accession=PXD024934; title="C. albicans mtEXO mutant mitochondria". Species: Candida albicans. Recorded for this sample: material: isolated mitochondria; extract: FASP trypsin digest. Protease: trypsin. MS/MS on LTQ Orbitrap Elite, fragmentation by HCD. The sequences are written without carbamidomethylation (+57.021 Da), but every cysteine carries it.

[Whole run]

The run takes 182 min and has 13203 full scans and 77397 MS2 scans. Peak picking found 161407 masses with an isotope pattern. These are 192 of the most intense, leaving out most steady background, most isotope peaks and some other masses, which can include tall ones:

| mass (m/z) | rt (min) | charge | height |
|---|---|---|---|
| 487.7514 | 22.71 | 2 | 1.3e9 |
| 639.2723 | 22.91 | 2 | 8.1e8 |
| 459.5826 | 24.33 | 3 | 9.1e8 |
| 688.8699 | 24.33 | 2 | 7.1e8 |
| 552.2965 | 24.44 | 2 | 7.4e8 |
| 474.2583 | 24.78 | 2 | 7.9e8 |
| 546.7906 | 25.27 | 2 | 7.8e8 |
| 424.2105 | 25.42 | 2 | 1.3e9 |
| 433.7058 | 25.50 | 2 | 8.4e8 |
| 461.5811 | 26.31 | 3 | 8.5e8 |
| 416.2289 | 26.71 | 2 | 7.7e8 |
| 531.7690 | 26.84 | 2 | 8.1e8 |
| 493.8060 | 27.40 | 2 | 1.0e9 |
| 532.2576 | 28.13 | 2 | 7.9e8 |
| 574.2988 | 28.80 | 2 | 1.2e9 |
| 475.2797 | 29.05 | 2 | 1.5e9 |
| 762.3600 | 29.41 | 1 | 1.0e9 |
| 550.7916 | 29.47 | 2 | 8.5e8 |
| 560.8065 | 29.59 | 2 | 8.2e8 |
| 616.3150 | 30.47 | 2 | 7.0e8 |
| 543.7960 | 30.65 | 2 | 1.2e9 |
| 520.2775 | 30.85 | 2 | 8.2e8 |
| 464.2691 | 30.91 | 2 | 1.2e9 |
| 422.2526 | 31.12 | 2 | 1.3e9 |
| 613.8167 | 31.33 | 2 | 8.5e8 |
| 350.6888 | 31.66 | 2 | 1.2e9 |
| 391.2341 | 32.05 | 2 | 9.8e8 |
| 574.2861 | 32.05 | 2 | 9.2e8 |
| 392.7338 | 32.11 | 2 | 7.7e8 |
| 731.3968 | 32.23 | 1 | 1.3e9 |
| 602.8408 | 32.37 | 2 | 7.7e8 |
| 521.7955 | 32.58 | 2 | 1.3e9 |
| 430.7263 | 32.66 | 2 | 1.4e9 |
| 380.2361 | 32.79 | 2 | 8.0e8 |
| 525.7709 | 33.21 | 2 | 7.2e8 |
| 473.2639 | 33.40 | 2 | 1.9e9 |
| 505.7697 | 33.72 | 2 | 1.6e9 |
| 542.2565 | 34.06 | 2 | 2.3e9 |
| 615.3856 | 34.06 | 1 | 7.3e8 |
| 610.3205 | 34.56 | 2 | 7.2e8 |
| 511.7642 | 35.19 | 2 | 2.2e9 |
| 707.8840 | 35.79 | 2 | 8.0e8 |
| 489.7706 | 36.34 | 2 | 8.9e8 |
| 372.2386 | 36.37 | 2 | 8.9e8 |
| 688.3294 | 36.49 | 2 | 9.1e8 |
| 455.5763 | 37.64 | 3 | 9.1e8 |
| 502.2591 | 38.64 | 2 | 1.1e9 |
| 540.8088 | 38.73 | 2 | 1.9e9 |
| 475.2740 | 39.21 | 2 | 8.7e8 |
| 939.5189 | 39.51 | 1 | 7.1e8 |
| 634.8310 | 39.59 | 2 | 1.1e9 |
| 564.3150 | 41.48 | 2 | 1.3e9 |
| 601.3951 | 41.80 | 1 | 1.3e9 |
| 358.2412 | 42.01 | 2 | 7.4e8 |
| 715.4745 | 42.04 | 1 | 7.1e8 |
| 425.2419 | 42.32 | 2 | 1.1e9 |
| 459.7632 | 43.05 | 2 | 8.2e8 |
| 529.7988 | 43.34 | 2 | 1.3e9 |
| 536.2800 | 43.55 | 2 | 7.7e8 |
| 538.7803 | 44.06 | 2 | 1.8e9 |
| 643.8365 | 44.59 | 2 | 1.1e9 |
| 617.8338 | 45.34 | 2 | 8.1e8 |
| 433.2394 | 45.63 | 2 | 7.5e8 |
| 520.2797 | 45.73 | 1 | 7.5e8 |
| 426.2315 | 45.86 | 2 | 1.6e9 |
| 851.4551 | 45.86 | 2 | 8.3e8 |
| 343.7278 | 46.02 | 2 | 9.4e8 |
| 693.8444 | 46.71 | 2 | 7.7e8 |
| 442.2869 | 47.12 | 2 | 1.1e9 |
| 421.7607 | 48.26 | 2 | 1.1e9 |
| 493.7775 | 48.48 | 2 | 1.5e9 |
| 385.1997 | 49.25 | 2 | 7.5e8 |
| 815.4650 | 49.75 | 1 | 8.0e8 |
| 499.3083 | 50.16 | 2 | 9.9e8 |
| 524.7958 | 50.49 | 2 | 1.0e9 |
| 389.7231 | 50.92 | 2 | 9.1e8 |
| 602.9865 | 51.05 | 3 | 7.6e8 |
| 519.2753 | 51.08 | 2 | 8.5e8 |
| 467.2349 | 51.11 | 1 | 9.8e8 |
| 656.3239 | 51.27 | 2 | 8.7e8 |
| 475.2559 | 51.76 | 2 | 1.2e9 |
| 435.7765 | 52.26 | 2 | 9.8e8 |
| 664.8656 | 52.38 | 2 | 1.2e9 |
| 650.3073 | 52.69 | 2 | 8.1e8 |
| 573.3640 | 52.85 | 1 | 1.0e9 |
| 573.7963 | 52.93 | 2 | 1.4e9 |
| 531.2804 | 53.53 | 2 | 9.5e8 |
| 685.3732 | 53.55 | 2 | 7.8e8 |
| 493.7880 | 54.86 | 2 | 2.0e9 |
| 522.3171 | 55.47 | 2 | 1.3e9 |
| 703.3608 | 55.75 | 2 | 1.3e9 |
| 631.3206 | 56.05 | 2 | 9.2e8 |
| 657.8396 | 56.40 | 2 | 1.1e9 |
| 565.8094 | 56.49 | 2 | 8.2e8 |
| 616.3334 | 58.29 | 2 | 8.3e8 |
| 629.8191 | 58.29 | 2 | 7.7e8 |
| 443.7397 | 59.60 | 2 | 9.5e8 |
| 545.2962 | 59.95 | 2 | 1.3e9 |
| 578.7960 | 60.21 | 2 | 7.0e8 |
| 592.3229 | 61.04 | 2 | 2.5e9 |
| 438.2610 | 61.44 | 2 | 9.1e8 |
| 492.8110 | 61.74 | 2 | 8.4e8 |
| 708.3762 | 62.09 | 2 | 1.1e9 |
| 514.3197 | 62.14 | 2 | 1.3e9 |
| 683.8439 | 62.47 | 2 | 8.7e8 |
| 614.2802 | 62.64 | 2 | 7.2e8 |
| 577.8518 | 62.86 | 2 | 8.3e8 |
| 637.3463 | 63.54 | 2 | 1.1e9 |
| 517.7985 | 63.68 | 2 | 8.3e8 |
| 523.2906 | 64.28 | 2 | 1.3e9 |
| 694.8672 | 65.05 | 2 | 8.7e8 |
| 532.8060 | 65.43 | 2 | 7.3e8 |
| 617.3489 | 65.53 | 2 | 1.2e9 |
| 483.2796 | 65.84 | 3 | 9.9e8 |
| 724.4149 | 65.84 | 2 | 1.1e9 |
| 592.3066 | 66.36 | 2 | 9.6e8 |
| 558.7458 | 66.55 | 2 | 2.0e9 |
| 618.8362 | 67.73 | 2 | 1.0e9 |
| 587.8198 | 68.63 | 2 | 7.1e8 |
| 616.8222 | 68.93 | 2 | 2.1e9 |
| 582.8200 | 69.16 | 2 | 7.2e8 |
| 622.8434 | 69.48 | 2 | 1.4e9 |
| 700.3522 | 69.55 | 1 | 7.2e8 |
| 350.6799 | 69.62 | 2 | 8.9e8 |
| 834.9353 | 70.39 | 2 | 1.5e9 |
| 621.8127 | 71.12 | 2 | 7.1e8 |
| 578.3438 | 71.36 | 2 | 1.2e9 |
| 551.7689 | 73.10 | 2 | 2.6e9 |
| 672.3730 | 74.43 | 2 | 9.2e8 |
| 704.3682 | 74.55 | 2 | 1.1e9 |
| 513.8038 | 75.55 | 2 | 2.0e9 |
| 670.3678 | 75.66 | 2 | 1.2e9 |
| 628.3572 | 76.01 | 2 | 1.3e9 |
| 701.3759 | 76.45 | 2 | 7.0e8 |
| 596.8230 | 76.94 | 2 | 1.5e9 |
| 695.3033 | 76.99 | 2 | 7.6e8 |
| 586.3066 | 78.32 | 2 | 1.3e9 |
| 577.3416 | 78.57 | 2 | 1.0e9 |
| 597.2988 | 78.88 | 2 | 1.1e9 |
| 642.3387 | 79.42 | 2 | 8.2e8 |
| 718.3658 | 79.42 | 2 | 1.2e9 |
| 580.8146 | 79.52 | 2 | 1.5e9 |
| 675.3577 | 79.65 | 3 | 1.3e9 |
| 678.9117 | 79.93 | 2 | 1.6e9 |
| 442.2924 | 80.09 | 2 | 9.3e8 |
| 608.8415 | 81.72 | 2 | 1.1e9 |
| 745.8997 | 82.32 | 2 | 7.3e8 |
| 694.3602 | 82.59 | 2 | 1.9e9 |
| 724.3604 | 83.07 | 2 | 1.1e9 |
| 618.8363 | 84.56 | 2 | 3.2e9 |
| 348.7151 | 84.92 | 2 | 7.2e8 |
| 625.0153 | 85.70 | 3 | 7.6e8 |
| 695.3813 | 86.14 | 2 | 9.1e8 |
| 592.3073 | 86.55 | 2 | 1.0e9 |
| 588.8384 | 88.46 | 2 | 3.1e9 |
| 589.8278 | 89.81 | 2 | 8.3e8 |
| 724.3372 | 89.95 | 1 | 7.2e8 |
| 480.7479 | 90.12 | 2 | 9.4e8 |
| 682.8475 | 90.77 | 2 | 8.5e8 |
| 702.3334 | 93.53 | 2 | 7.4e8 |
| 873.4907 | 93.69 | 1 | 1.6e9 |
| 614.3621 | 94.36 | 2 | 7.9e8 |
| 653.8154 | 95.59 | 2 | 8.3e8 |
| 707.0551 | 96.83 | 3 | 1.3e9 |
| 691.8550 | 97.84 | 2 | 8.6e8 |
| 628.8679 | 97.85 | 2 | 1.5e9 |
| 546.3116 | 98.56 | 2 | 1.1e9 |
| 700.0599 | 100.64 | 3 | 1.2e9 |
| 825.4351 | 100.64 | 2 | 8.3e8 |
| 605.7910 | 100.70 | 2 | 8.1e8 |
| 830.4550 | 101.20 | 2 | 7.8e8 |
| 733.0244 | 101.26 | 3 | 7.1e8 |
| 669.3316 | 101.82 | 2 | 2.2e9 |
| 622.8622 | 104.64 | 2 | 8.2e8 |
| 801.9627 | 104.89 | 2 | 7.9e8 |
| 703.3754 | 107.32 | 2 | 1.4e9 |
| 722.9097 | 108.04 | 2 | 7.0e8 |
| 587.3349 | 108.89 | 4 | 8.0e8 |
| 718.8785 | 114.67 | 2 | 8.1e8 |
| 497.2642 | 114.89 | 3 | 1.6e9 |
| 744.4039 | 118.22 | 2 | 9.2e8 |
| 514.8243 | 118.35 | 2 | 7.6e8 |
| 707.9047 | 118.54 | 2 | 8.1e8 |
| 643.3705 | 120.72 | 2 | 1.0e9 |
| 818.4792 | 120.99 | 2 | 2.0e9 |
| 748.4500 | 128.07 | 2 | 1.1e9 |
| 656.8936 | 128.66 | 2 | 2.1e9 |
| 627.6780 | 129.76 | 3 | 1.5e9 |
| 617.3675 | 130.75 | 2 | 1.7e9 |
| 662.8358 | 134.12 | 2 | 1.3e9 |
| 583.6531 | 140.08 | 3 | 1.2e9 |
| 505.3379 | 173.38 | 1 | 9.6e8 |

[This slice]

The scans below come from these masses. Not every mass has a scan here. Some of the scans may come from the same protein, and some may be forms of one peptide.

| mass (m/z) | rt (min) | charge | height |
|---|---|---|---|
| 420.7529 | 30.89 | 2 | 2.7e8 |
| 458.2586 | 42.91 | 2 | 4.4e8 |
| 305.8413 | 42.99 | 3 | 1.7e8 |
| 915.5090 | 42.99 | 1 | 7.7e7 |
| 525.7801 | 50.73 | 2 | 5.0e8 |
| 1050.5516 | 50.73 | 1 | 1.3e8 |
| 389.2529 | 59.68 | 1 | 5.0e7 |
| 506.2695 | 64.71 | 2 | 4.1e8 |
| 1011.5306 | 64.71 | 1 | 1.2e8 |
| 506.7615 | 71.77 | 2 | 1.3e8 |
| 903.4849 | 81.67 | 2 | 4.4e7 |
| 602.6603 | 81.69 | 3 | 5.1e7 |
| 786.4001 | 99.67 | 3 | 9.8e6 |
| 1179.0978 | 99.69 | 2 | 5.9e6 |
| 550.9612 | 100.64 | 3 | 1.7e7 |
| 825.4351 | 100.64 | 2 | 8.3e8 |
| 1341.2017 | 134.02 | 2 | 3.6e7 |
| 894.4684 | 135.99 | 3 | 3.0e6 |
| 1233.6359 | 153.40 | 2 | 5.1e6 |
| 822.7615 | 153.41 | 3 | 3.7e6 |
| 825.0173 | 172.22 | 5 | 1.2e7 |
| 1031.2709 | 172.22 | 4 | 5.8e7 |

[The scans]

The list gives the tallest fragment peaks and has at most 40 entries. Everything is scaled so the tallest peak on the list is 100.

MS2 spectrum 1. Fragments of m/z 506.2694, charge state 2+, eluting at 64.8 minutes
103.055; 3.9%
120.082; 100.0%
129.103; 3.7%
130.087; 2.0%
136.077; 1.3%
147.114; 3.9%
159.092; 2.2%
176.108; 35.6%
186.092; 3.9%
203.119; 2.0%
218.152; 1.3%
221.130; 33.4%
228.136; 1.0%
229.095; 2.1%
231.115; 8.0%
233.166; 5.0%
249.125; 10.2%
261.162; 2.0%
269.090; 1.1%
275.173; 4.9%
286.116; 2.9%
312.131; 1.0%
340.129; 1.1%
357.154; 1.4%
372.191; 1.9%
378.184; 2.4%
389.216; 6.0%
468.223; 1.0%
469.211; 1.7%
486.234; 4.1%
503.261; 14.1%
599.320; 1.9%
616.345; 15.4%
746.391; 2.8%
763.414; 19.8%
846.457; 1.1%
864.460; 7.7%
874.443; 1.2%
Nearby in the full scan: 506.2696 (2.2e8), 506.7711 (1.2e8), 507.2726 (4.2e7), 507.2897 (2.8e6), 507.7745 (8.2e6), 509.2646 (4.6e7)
What it could be:
1. FTFLNNGAK [0.99]
Protein: Cytochrome b-c1 complex subunit 2, mitochondrial (QCR2, P83782)
Matched peaks: 147.114 is y1, 218.152 is y2, 275.173 is y3, 389.216 is y4, 503.261 is y5, 616.345 is y6, 763.414 is y7, 864.460 is y8, 249.125 is b2, 129.103 is y1-H2O, 130.087 is y1-NH3, 372.191 is y4-NH3, 486.234 is y5-NH3, 599.320 is y6-NH3, 746.391 is y7-NH3, 846.457 is y8-H2O, 231.115 is b2-H2O, 378.184 is b3-H2O, 221.130 is a2, 228.136 is internal-LN, 229.095 is internal-NN, 233.166 is internal-FL-CO, 261.162 is internal-FL, 286.116 is internal-NNG, 357.154 is internal-NNGA, 120.082 is imm. F

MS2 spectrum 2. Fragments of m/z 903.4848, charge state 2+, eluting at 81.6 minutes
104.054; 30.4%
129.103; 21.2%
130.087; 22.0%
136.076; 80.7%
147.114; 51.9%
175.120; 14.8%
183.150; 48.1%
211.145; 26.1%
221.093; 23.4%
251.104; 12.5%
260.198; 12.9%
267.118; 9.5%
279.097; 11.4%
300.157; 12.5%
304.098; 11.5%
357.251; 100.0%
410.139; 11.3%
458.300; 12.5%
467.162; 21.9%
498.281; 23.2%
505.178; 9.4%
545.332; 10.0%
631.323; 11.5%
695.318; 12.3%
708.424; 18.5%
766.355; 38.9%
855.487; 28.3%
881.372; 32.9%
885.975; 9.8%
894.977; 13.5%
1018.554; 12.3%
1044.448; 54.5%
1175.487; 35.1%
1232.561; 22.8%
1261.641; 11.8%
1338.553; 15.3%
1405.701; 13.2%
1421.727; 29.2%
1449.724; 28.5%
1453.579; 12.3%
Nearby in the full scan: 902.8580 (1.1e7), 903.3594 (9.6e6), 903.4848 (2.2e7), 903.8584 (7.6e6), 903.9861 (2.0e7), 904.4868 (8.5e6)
What it could be:
1. RGLGNPLFYNESTPIK [0.99]
Protein: Cytochrome b-c1 complex subunit 2, mitochondrial (QCR2, P83782)
Matched peaks: 147.114 is y1, 260.198 is y2, 357.251 is y3, 458.300 is y4, 545.332 is y5, 498.281 is b5, 708.424 is b7, 855.487 is b8, 1018.554 is b9, 1261.641 is b11, 631.323 is b11²⁺, 1449.724 is b13, 129.103 is y1-H2O, 130.087 is y1-NH3, 1405.701 is y12-NH3, 1421.727 is a13, 894.977 is p-NH3²⁺, 183.150 is internal-PL-CO, 211.145 is internal-PL, 136.076 is imm. Y

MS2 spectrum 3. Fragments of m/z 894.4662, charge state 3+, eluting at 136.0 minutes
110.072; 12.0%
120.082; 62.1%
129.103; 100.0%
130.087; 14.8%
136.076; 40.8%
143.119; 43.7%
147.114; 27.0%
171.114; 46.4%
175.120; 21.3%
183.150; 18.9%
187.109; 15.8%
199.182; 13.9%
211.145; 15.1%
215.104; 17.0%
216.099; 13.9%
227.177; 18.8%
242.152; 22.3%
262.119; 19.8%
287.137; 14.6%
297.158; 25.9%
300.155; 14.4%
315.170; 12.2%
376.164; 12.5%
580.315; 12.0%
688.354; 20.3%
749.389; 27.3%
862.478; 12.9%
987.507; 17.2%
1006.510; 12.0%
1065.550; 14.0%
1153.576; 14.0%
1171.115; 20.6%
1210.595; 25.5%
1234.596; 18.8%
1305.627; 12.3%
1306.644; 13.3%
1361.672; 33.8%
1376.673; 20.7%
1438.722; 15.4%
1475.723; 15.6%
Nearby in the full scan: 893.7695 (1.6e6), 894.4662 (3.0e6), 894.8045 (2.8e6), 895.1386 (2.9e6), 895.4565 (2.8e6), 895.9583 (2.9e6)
What it could be:
1. GLGNPLFYNESTPIKLEEVAQFSK [0.60]
Protein: Cytochrome b-c1 complex subunit 2, mitochondrial (QCR2, P83782), if the peptide is right
Matched peaks: 147.114 is y1, 580.315 is y5, 1065.550 is y18²⁺, 171.114 is b2, 129.103 is y1-H2O, 130.087 is y1-NH3, 143.119 is a2, 300.155 is internal-EVA, 120.082 is imm. F, 136.076 is imm. Y

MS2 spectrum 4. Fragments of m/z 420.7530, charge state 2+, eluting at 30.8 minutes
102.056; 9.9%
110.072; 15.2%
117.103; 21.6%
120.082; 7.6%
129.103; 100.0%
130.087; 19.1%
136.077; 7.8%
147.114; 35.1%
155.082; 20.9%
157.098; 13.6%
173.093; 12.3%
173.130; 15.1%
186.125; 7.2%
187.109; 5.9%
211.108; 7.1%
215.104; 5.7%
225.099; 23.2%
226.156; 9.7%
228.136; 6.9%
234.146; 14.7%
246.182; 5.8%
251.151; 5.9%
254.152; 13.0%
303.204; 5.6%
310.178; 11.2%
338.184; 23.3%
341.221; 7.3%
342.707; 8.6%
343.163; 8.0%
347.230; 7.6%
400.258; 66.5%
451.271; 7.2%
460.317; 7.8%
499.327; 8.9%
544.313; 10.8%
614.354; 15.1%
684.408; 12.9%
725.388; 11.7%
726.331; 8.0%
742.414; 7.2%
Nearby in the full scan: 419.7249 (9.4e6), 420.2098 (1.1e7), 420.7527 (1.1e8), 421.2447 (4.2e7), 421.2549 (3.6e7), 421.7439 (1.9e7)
What it could be:
1. GVSHLLSK [0.99]
Protein: Cytochrome b-c1 complex subunit 2, mitochondrial (QCR2, P83782)
Matched peaks: 147.114 is y1, 234.146 is y2, 347.230 is y3, 460.317 is y4, 684.408 is y6, 342.707 is y6²⁺, 157.098 is b2, 130.087 is y1-NH3, 129.103 is a2, 338.184 is internal-SHL, 451.271 is internal-SHLL, 110.072 is imm. H

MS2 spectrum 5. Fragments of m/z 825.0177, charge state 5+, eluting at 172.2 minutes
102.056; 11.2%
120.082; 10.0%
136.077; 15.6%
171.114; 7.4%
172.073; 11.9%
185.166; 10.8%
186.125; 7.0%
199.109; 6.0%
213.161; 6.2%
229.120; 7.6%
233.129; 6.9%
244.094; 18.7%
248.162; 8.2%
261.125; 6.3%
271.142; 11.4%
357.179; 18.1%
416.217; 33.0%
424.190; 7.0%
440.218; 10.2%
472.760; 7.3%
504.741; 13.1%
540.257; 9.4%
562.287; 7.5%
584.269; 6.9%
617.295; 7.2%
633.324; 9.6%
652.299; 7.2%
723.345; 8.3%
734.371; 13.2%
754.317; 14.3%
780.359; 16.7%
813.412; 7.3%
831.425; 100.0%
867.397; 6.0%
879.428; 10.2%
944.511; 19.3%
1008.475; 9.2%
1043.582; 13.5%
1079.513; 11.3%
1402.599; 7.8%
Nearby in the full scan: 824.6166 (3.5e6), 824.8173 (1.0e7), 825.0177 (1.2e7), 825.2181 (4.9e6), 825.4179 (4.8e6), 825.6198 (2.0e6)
What it could be:
1. QDLPYYVEALGNVVSNTQFAPHEFNEIVLPTANAETK isolated at M+2 [0.70]
2. QDLPYYVEALGN[Deamidated]VVSNTQFAPHEFNEIVLPTANAETK isolated at M+1 [0.05]
3. QDLPYYVEALGNVVSNTQFAPHEFN[Deamidated]EIVLPTANAETK isolated at M+1 [0.05]
4. QDLPYYVEALGNVVSN[Deamidated]TQFAPHEFNEIVLPTANAETK isolated at M+1 [0.05]
Protein: Cytochrome b-c1 complex subunit 2, mitochondrial (QCR2, P83782)
Matched peaks, assuming the first: 248.162 is y2, 562.287 is y5, 633.324 is y6, 734.371 is y7, 831.425 is y8, 416.217 is y8²⁺, 944.511 is y9, 472.760 is y9²⁺, 1043.582 is y10, 244.094 is b2, 357.179 is b3, 617.295 is b5, 780.359 is b6, 879.428 is b7, 1008.475 is b8, 1079.513 is b9, 813.412 is y8-H2O, 171.114 is internal-LG, 172.073 is internal-GN, 185.166 is internal-IV-CO, 199.109 is internal-PT, 213.161 is internal-IV, 229.120 is internal-DL, 233.129 is internal-PY-CO, 261.125 is internal-PY, 271.142 is internal-GNV, 424.190 is internal-PYY, 584.269 is internal-PTANAE, 652.299 is internal-PYYVE, 754.317 is internal-PHEFNE, 102.056 is imm. E, 120.082 is imm. F, 136.077 is imm. Y

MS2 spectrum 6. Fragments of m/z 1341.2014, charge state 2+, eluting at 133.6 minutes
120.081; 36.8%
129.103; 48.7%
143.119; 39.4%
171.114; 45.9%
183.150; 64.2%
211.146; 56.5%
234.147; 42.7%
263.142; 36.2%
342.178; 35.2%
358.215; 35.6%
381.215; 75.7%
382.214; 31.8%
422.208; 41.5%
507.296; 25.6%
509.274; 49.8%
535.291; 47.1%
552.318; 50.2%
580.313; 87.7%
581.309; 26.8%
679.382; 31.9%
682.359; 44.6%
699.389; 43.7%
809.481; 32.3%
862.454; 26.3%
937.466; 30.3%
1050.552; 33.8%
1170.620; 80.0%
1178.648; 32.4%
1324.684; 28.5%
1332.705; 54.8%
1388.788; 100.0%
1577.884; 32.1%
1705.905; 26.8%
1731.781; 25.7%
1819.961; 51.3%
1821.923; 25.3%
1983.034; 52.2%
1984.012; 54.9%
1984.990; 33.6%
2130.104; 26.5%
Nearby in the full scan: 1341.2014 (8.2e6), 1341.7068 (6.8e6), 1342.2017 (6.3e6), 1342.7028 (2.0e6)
What it could be:
1. GLGNPLFYNESTPIKLEEVAQFSK [0.99]
Protein: Cytochrome b-c1 complex subunit 2, mitochondrial (QCR2, P83782)
Matched peaks: 234.147 is y2, 381.215 is y3, 509.274 is y4, 580.313 is y5, 679.382 is y6, 937.466 is y8, 1050.552 is y9, 1178.648 is y10, 1388.788 is y12, 1705.905 is y15, 1819.961 is y16, 1983.034 is y17, 2130.104 is y18, 1170.620 is y20²⁺, 171.114 is b2, 342.178 is b4, 552.318 is b6, 699.389 is b7, 862.454 is b8, 129.103 is y1-H2O, 422.208 is b5-NH3, 535.291 is b6-NH3, 682.359 is b7-NH3, 1984.990 is b18-H2O, 143.119 is a2, 1332.705 is p-NH3²⁺, 183.150 is internal-PL-CO, 211.146 is internal-PL, 358.215 is internal-PLF, 382.214 is internal-LGNP, 120.081 is imm. F

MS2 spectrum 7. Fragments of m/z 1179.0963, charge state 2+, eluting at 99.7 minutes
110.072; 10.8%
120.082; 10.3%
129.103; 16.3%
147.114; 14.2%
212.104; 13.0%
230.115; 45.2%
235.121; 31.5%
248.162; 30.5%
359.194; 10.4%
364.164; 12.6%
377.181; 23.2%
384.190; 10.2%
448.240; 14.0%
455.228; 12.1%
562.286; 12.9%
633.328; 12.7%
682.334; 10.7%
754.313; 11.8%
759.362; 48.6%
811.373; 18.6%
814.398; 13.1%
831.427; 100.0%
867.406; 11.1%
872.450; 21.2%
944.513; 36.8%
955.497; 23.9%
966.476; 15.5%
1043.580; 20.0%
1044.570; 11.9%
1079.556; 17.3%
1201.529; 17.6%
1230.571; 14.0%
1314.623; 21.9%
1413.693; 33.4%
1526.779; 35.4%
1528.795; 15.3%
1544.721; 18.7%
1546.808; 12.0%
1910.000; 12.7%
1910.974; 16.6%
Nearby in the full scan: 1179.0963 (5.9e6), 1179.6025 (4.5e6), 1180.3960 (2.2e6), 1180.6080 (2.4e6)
What it could be:
1. TQFAPHEFNEIVLPTANAETK [0.99]
Protein: Cytochrome b-c1 complex subunit 2, mitochondrial (QCR2, P83782)
Matched peaks: 147.114 is y1, 248.162 is y2, 448.240 is y4, 562.286 is y5, 633.328 is y6, 831.427 is y8, 944.513 is y9, 1043.580 is y10, 1546.808 is y14, 1910.000 is y17, 955.497 is y17²⁺, 230.115 is b2, 377.181 is b3, 682.334 is b6, 811.373 is b7, 1201.529 is b10, 1314.623 is b11, 1413.693 is b12, 1526.779 is b13, 129.103 is y1-H2O, 359.194 is y3-H2O, 814.398 is y8-NH3, 1528.795 is y14-H2O, 212.104 is b2-H2O, 235.121 is internal-PH, 364.164 is internal-PHE, 384.190 is internal-PTAN, 455.228 is internal-PTANA, 110.072 is imm. H, 120.082 is imm. F

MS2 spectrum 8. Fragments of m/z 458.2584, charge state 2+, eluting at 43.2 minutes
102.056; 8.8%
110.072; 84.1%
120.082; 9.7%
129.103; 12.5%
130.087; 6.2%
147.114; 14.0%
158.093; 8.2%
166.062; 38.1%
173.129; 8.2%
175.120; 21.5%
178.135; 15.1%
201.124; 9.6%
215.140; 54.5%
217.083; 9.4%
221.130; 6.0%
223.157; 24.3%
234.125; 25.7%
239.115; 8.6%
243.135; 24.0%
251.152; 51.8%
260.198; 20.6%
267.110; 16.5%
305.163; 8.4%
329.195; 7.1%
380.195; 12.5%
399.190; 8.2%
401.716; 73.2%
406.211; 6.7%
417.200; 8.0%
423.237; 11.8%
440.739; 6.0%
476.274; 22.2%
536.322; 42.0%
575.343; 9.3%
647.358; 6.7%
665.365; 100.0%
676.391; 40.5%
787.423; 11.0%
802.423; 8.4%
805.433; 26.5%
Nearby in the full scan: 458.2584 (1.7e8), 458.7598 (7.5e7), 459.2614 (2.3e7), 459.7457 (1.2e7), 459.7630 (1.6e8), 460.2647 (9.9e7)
What it could be:
1. LHEITFR [0.99]
Protein: Cytochrome b-c1 complex subunit 2, mitochondrial (QCR2, P83782)
Matched peaks: 175.120 is y1, 423.237 is y3, 536.322 is y4, 665.365 is y5, 802.423 is y6, 401.716 is y6²⁺, 251.152 is b2, 380.195 is b3, 158.093 is y1-NH3, 305.163 is y2-NH3, 406.211 is y3-NH3, 647.358 is y5-H2O, 223.157 is a2, 215.140 is internal-IT, 239.115 is internal-HE-CO, 243.135 is internal-EI, 267.110 is internal-HE, 102.056 is imm. E, 110.072 is imm. H, 120.082 is imm. F

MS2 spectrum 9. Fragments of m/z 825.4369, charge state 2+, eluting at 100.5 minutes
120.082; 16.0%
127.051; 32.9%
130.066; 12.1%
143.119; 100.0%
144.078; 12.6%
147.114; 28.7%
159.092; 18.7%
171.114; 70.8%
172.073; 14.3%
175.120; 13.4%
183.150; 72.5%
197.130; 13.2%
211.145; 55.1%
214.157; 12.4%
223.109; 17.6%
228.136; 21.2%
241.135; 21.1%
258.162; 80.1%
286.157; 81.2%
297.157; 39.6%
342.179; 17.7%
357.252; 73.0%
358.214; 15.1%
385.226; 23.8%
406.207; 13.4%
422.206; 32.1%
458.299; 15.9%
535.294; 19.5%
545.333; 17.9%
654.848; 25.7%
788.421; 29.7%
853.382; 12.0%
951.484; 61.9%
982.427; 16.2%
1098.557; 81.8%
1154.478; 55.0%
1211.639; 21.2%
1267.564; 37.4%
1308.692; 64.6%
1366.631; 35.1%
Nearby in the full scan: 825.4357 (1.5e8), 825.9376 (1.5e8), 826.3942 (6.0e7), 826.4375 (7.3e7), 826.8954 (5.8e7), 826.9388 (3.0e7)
Against scan 2, this peptide measures about 156.10 Da lighter. Recurring here: that scan's y1, y3, y4 and y5. Moved by the same mass: scan 2's b5 to 342.179 (b4 here).
What it could be:
1. GLGNPLFYNESTPIK [0.99]
Protein: Cytochrome b-c1 complex subunit 2, mitochondrial (QCR2, P83782)
Matched peaks: 147.114 is y1, 357.252 is y3, 458.299 is y4, 545.333 is y5, 788.421 is y7, 951.484 is y8, 1098.557 is y9, 1211.639 is y10, 1308.692 is y11, 654.848 is y11²⁺, 171.114 is b2, 228.136 is b3, 342.179 is b4, 422.206 is b5-NH3, 535.294 is b6-NH3, 143.119 is a2, 144.078 is internal-GN-CO, 172.073 is internal-GN, 183.150 is internal-PL-CO, 211.145 is internal-PL, 358.214 is internal-PLF, 120.082 is imm. F

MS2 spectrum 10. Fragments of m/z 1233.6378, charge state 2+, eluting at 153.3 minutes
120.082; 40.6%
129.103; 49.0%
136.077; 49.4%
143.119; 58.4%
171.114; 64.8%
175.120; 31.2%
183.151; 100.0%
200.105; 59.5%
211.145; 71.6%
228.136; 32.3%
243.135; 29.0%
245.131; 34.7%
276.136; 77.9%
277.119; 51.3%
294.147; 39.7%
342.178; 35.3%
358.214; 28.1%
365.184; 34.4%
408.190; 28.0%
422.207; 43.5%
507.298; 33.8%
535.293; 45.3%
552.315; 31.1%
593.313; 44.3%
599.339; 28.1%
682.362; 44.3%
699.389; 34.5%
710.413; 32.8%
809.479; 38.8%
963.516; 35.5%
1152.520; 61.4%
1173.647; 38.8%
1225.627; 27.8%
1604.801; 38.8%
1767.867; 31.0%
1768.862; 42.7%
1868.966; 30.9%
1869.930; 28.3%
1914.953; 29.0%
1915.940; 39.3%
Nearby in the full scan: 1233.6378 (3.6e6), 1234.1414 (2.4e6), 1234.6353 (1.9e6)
Compared with scan 6, this peptide measures about 215.13 Da lighter. The peaks in common include scan 6's b2, b4, b6 and b7. Shifted by that mass: that scan's y4 to 294.147 (y2 here), y5 to 365.184 (y3 here), y10 to 963.516 (y8 here), y12 to 1173.647 (y10 here), y16 to 1604.801 (y14 here).
What it could be:
1. GLGNPLFYNESTPIKLEEVAQF [0.90]
Protein: Cytochrome b-c1 complex subunit 2, mitochondrial (QCR2, P83782)
Matched peaks: 294.147 is y2, 365.184 is y3, 963.516 is y8, 1173.647 is y10, 1604.801 is y14, 1767.867 is y15, 1914.953 is y16, 171.114 is b2, 228.136 is b3, 342.178 is b4, 552.315 is b6, 699.389 is b7, 276.136 is y2-H2O, 277.119 is y2-NH3, 422.207 is b5-NH3, 535.293 is b6-NH3, 682.362 is b7-NH3, 143.119 is a2, 183.151 is internal-PL-CO, 200.105 is internal-AQ, 211.145 is internal-PL, 243.135 is internal-LE, 358.214 is internal-PLF, 710.413 is internal-PIKLEE, 120.082 is imm. F, 136.077 is imm. Y, 1768.862 is y15 iso1, 1915.940 is y16 iso1

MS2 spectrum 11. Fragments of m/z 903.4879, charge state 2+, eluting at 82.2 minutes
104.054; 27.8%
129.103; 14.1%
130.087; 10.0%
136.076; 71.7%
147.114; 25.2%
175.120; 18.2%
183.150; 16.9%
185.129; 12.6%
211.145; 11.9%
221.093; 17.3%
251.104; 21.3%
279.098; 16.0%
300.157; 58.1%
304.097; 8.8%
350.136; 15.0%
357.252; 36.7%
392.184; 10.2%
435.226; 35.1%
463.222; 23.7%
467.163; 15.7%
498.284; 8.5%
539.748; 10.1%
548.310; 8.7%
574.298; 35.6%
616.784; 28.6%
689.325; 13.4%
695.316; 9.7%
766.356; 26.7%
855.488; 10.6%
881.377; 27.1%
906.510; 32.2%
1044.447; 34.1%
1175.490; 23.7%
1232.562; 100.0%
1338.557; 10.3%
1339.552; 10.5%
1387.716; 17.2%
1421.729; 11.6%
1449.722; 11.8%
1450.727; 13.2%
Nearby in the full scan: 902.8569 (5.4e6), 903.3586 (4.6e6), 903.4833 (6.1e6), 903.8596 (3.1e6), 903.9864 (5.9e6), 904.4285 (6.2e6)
The same precursor as scan 2. The peaks in common include that scan's b5, b8, b13, y1 and y3.
What it could be:
1. RGLGNPLFYNESTPIK [0.90]
Protein: Cytochrome b-c1 complex subunit 2, mitochondrial (QCR2, P83782)
Matched peaks: 147.114 is y1, 357.252 is y3, 498.284 is b5, 855.488 is b8, 1449.722 is b13, 129.103 is y1-H2O, 130.087 is y1-NH3, 1421.729 is a13, 136.076 is imm. Y, 1450.727 is b13 iso1

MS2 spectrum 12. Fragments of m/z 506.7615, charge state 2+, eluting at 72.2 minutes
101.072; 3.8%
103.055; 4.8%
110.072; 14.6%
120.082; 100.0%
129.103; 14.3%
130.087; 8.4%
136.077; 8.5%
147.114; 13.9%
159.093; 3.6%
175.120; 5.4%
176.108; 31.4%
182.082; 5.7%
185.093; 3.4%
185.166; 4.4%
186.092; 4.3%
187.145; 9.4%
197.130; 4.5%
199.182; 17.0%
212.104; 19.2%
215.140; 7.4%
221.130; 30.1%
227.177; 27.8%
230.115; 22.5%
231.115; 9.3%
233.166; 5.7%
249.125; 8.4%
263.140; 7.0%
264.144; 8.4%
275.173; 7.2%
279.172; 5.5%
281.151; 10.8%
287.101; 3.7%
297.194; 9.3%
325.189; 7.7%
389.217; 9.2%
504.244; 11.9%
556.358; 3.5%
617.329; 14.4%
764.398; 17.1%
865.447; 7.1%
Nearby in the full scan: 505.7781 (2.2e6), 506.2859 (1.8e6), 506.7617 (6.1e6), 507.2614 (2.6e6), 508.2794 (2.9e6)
Compared with scan 1, this peptide measures about 0.98 Da heavier. The peaks in common include scan 1's b2, y1, y3 and y4. Shifted by that mass: that scan's y5 to 504.244, y6 to 617.329, y7 to 764.398, y8 to 865.447.
What it could be:
1. FTFLN[Deamidated]NGAK [0.80]
2. FTFLNN[Deamidated]GAK [0.15]
Protein: Cytochrome b-c1 complex subunit 2, mitochondrial (QCR2, P83782)
Matched peaks, assuming the first: 147.114 is y1, 275.173 is y3, 389.217 is y4, 504.244 is y5, 617.329 is y6, 764.398 is y7, 865.447 is y8, 249.125 is b2, 129.103 is y1-H2O, 130.087 is y1-NH3, 231.115 is b2-H2O, 221.130 is a2, 287.101 is internal-N[Deamidated]NG, 120.082 is imm. F

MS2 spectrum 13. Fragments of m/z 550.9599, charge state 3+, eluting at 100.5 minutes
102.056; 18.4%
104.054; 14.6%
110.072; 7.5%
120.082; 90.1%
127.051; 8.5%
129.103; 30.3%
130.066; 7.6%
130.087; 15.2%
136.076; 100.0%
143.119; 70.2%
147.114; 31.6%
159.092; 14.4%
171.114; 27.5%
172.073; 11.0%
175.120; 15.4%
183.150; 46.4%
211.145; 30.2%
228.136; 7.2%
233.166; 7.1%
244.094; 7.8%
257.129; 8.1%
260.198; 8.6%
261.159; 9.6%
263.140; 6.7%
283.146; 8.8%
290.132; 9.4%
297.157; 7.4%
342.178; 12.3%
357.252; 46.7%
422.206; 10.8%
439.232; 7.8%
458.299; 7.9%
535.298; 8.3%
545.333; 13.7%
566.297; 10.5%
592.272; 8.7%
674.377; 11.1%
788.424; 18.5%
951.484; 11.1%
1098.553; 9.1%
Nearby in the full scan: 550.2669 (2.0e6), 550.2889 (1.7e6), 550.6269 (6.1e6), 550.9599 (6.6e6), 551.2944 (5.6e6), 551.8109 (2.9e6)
What it could be:
1. GLGNPLFYNESTPIK isolated at M+1 [0.99]
Protein: Cytochrome b-c1 complex subunit 2, mitochondrial (QCR2, P83782)
Matched peaks: 147.114 is y1, 260.198 is y2, 357.252 is y3, 458.299 is y4, 545.333 is y5, 674.377 is y6, 788.424 is y7, 951.484 is y8, 1098.553 is y9, 171.114 is b2, 228.136 is b3, 342.178 is b4, 439.232 is b5, 129.103 is y1-H2O, 130.087 is y1-NH3, 422.206 is b5-NH3, 143.119 is a2, 172.073 is internal-GN, 183.150 is internal-PL-CO, 211.145 is internal-PL, 233.166 is internal-LF-CO, 244.094 is internal-NE, 261.159 is internal-LF, 102.056 is imm. E, 120.082 is imm. F, 136.076 is imm. Y

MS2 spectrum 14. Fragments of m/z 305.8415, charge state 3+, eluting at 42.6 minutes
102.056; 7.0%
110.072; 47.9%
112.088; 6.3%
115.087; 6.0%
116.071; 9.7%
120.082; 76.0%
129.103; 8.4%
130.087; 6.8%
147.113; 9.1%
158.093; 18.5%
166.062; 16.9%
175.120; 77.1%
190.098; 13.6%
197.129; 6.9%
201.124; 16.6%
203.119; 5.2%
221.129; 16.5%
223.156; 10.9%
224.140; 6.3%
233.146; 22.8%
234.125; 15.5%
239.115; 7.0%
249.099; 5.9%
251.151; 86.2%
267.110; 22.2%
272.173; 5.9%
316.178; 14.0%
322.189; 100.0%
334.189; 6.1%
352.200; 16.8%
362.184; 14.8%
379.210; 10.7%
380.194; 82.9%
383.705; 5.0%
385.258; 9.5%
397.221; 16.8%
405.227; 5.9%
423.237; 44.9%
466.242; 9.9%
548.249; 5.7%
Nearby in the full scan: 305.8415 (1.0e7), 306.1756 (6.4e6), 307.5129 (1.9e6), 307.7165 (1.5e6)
Same neutral mass as scan 8, in a different charge state. Shared peaks include scan 8's b2, b3, y1 and y3.
What it could be:
1. LHEITFR [0.99]
Protein: Cytochrome b-c1 complex subunit 2, mitochondrial (QCR2, P83782)
Matched peaks: 175.120 is y1, 322.189 is y2, 423.237 is y3, 251.151 is b2, 380.194 is b3, 158.093 is y1-NH3, 405.227 is y3-H2O, 203.119 is y3-H2O²⁺, 362.184 is b3-H2O, 223.156 is a2, 352.200 is a3, 239.115 is internal-HE-CO, 249.099 is internal-HE-H2O, 267.110 is internal-HE, 102.056 is imm. E, 110.072 is imm. H, 112.088 is imm. R-NH3, 120.082 is imm. F

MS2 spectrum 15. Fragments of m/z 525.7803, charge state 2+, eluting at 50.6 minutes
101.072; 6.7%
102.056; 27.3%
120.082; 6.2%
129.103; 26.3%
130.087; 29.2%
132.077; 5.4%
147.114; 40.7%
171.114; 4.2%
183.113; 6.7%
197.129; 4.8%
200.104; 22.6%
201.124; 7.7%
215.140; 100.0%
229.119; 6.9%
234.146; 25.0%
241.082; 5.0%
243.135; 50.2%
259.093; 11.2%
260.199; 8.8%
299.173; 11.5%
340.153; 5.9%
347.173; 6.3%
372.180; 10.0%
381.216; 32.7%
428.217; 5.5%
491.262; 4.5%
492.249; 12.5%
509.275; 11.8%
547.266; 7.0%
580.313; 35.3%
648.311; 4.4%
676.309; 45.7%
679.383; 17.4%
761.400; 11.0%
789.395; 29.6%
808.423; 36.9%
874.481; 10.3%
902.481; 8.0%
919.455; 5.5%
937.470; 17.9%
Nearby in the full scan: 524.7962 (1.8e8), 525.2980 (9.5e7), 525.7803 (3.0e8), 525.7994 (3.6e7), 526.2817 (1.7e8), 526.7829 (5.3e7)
Relative to scan 6, this peptide measures about 1630.84 Da lighter. Shared peaks include that scan's y2, y3, y4, y5, y6 and y8.
What it could be:
1. LEEVAQFSK [0.99]
Protein: Cytochrome b-c1 complex subunit 2, mitochondrial (QCR2, P83782)
Matched peaks: 147.114 is y1, 234.146 is y2, 381.216 is y3, 509.275 is y4, 580.313 is y5, 679.383 is y6, 808.423 is y7, 937.470 is y8, 243.135 is b2, 372.180 is b3, 129.103 is y1-H2O, 130.087 is y1-NH3, 491.262 is y4-H2O, 492.249 is y4-NH3, 919.455 is y8-H2O, 215.140 is a2, 171.114 is internal-VA, 200.104 is internal-AQ, 201.124 is internal-EV-CO, 229.119 is internal-EV, 241.082 is internal-EE-H2O, 259.093 is internal-EE, 299.173 is internal-VAQ, 347.173 is internal-AQF, 428.217 is internal-EVAQ, 101.072 is imm. Q, 102.056 is imm. E, 120.082 is imm. F

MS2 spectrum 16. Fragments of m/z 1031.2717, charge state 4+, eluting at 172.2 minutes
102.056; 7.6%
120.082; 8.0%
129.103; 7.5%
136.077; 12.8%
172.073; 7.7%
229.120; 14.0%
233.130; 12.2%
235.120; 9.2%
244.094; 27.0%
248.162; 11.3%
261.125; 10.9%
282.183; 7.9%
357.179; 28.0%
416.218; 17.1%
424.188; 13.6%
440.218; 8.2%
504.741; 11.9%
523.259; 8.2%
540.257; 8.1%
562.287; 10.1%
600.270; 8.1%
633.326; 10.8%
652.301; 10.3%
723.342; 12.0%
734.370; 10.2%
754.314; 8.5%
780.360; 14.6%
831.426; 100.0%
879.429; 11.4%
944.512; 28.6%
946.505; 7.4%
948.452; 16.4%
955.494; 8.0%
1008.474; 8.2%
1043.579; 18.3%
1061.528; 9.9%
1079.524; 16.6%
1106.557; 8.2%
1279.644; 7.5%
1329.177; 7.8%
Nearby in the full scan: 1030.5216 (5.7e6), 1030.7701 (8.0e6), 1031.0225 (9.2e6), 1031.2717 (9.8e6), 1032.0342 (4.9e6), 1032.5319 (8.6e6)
What it could be:
1. QDLPYYVEALGNVVSNTQFAPHEFNEIVLPTANAETK isolated at M+3 [0.85]
Protein: Cytochrome b-c1 complex subunit 2, mitochondrial (QCR2, P83782)
Matched peaks: 248.162 is y2, 562.287 is y5, 633.326 is y6, 734.370 is y7, 831.426 is y8, 416.218 is y8²⁺, 944.512 is y9, 1043.579 is y10, 955.494 is y17²⁺, 1279.644 is y23²⁺, 1329.177 is y24²⁺, 244.094 is b2, 357.179 is b3, 780.360 is b6, 879.429 is b7, 1008.474 is b8, 129.103 is y1-H2O, 600.270 is b5-NH3, 172.073 is internal-GN, 229.120 is internal-DL, 233.130 is internal-PY-CO, 235.120 is internal-PH, 261.125 is internal-PY, 424.188 is internal-PYY, 523.259 is internal-PYYV, 652.301 is internal-PYYVE, 723.342 is internal-PYYVEA, 102.056 is imm. E, 120.082 is imm. F, 136.077 is imm. Y

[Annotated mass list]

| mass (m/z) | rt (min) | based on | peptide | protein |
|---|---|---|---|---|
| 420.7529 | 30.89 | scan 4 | GVSHLLSK | QCR2 |
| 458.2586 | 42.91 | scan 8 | LHEITFR | QCR2 |
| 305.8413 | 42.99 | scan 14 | LHEITFR | QCR2 |
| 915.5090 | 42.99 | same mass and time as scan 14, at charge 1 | LHEITFR | QCR2 |
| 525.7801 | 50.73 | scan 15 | LEEVAQFSK | QCR2 |
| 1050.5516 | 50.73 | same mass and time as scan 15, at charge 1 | LEEVAQFSK | QCR2 |
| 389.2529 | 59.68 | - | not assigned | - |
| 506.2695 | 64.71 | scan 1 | FTFLNNGAK | QCR2 |
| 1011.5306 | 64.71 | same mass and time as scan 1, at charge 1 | FTFLNNGAK | QCR2 |
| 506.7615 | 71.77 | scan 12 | FTFLN[Deamidated]NGAK (site uncertain) | QCR2 |
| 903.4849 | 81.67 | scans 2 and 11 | RGLGNPLFYNESTPIK | QCR2 |
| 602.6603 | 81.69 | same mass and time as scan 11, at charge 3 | RGLGNPLFYNESTPIK | QCR2 |
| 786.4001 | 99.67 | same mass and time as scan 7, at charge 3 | TQFAPHEFNEIVLPTANAETK | QCR2 |
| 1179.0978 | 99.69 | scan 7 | TQFAPHEFNEIVLPTANAETK | QCR2 |
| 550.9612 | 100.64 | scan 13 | GLGNPLFYNESTPIK isolated at M+1 | QCR2 |
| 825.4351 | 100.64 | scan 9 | GLGNPLFYNESTPIK | QCR2 |
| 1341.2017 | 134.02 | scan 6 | GLGNPLFYNESTPIKLEEVAQFSK | QCR2 |
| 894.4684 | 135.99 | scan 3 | GLGNPLFYNESTPIKLEEVAQFSK (uncertain) | QCR2, if the peptide is right |
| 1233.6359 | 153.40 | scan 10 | GLGNPLFYNESTPIKLEEVAQF | QCR2 |
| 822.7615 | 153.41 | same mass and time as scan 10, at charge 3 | GLGNPLFYNESTPIKLEEVAQF | QCR2 |
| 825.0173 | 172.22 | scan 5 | QDLPYYVEALGNVVSNTQFAPHEFNEIVLPTANAETK isolated at M+2 (uncertain) | QCR2 |
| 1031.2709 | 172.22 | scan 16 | QDLPYYVEALGNVVSNTQFAPHEFNEIVLPTANAETK isolated at M+3 | QCR2 |

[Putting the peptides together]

- Scans 1, 2, 4, 5, 6, 7, 8, 9, 10, 11, 12, 13, 14, 15 and 16: 10 peptides of Cytochrome b-c1 complex subunit 2, mitochondrial (QCR2, P83782). These scans cover residues 46-62, 96-132 and 146-177 of its 374 residues. Scan 3 may belong here too.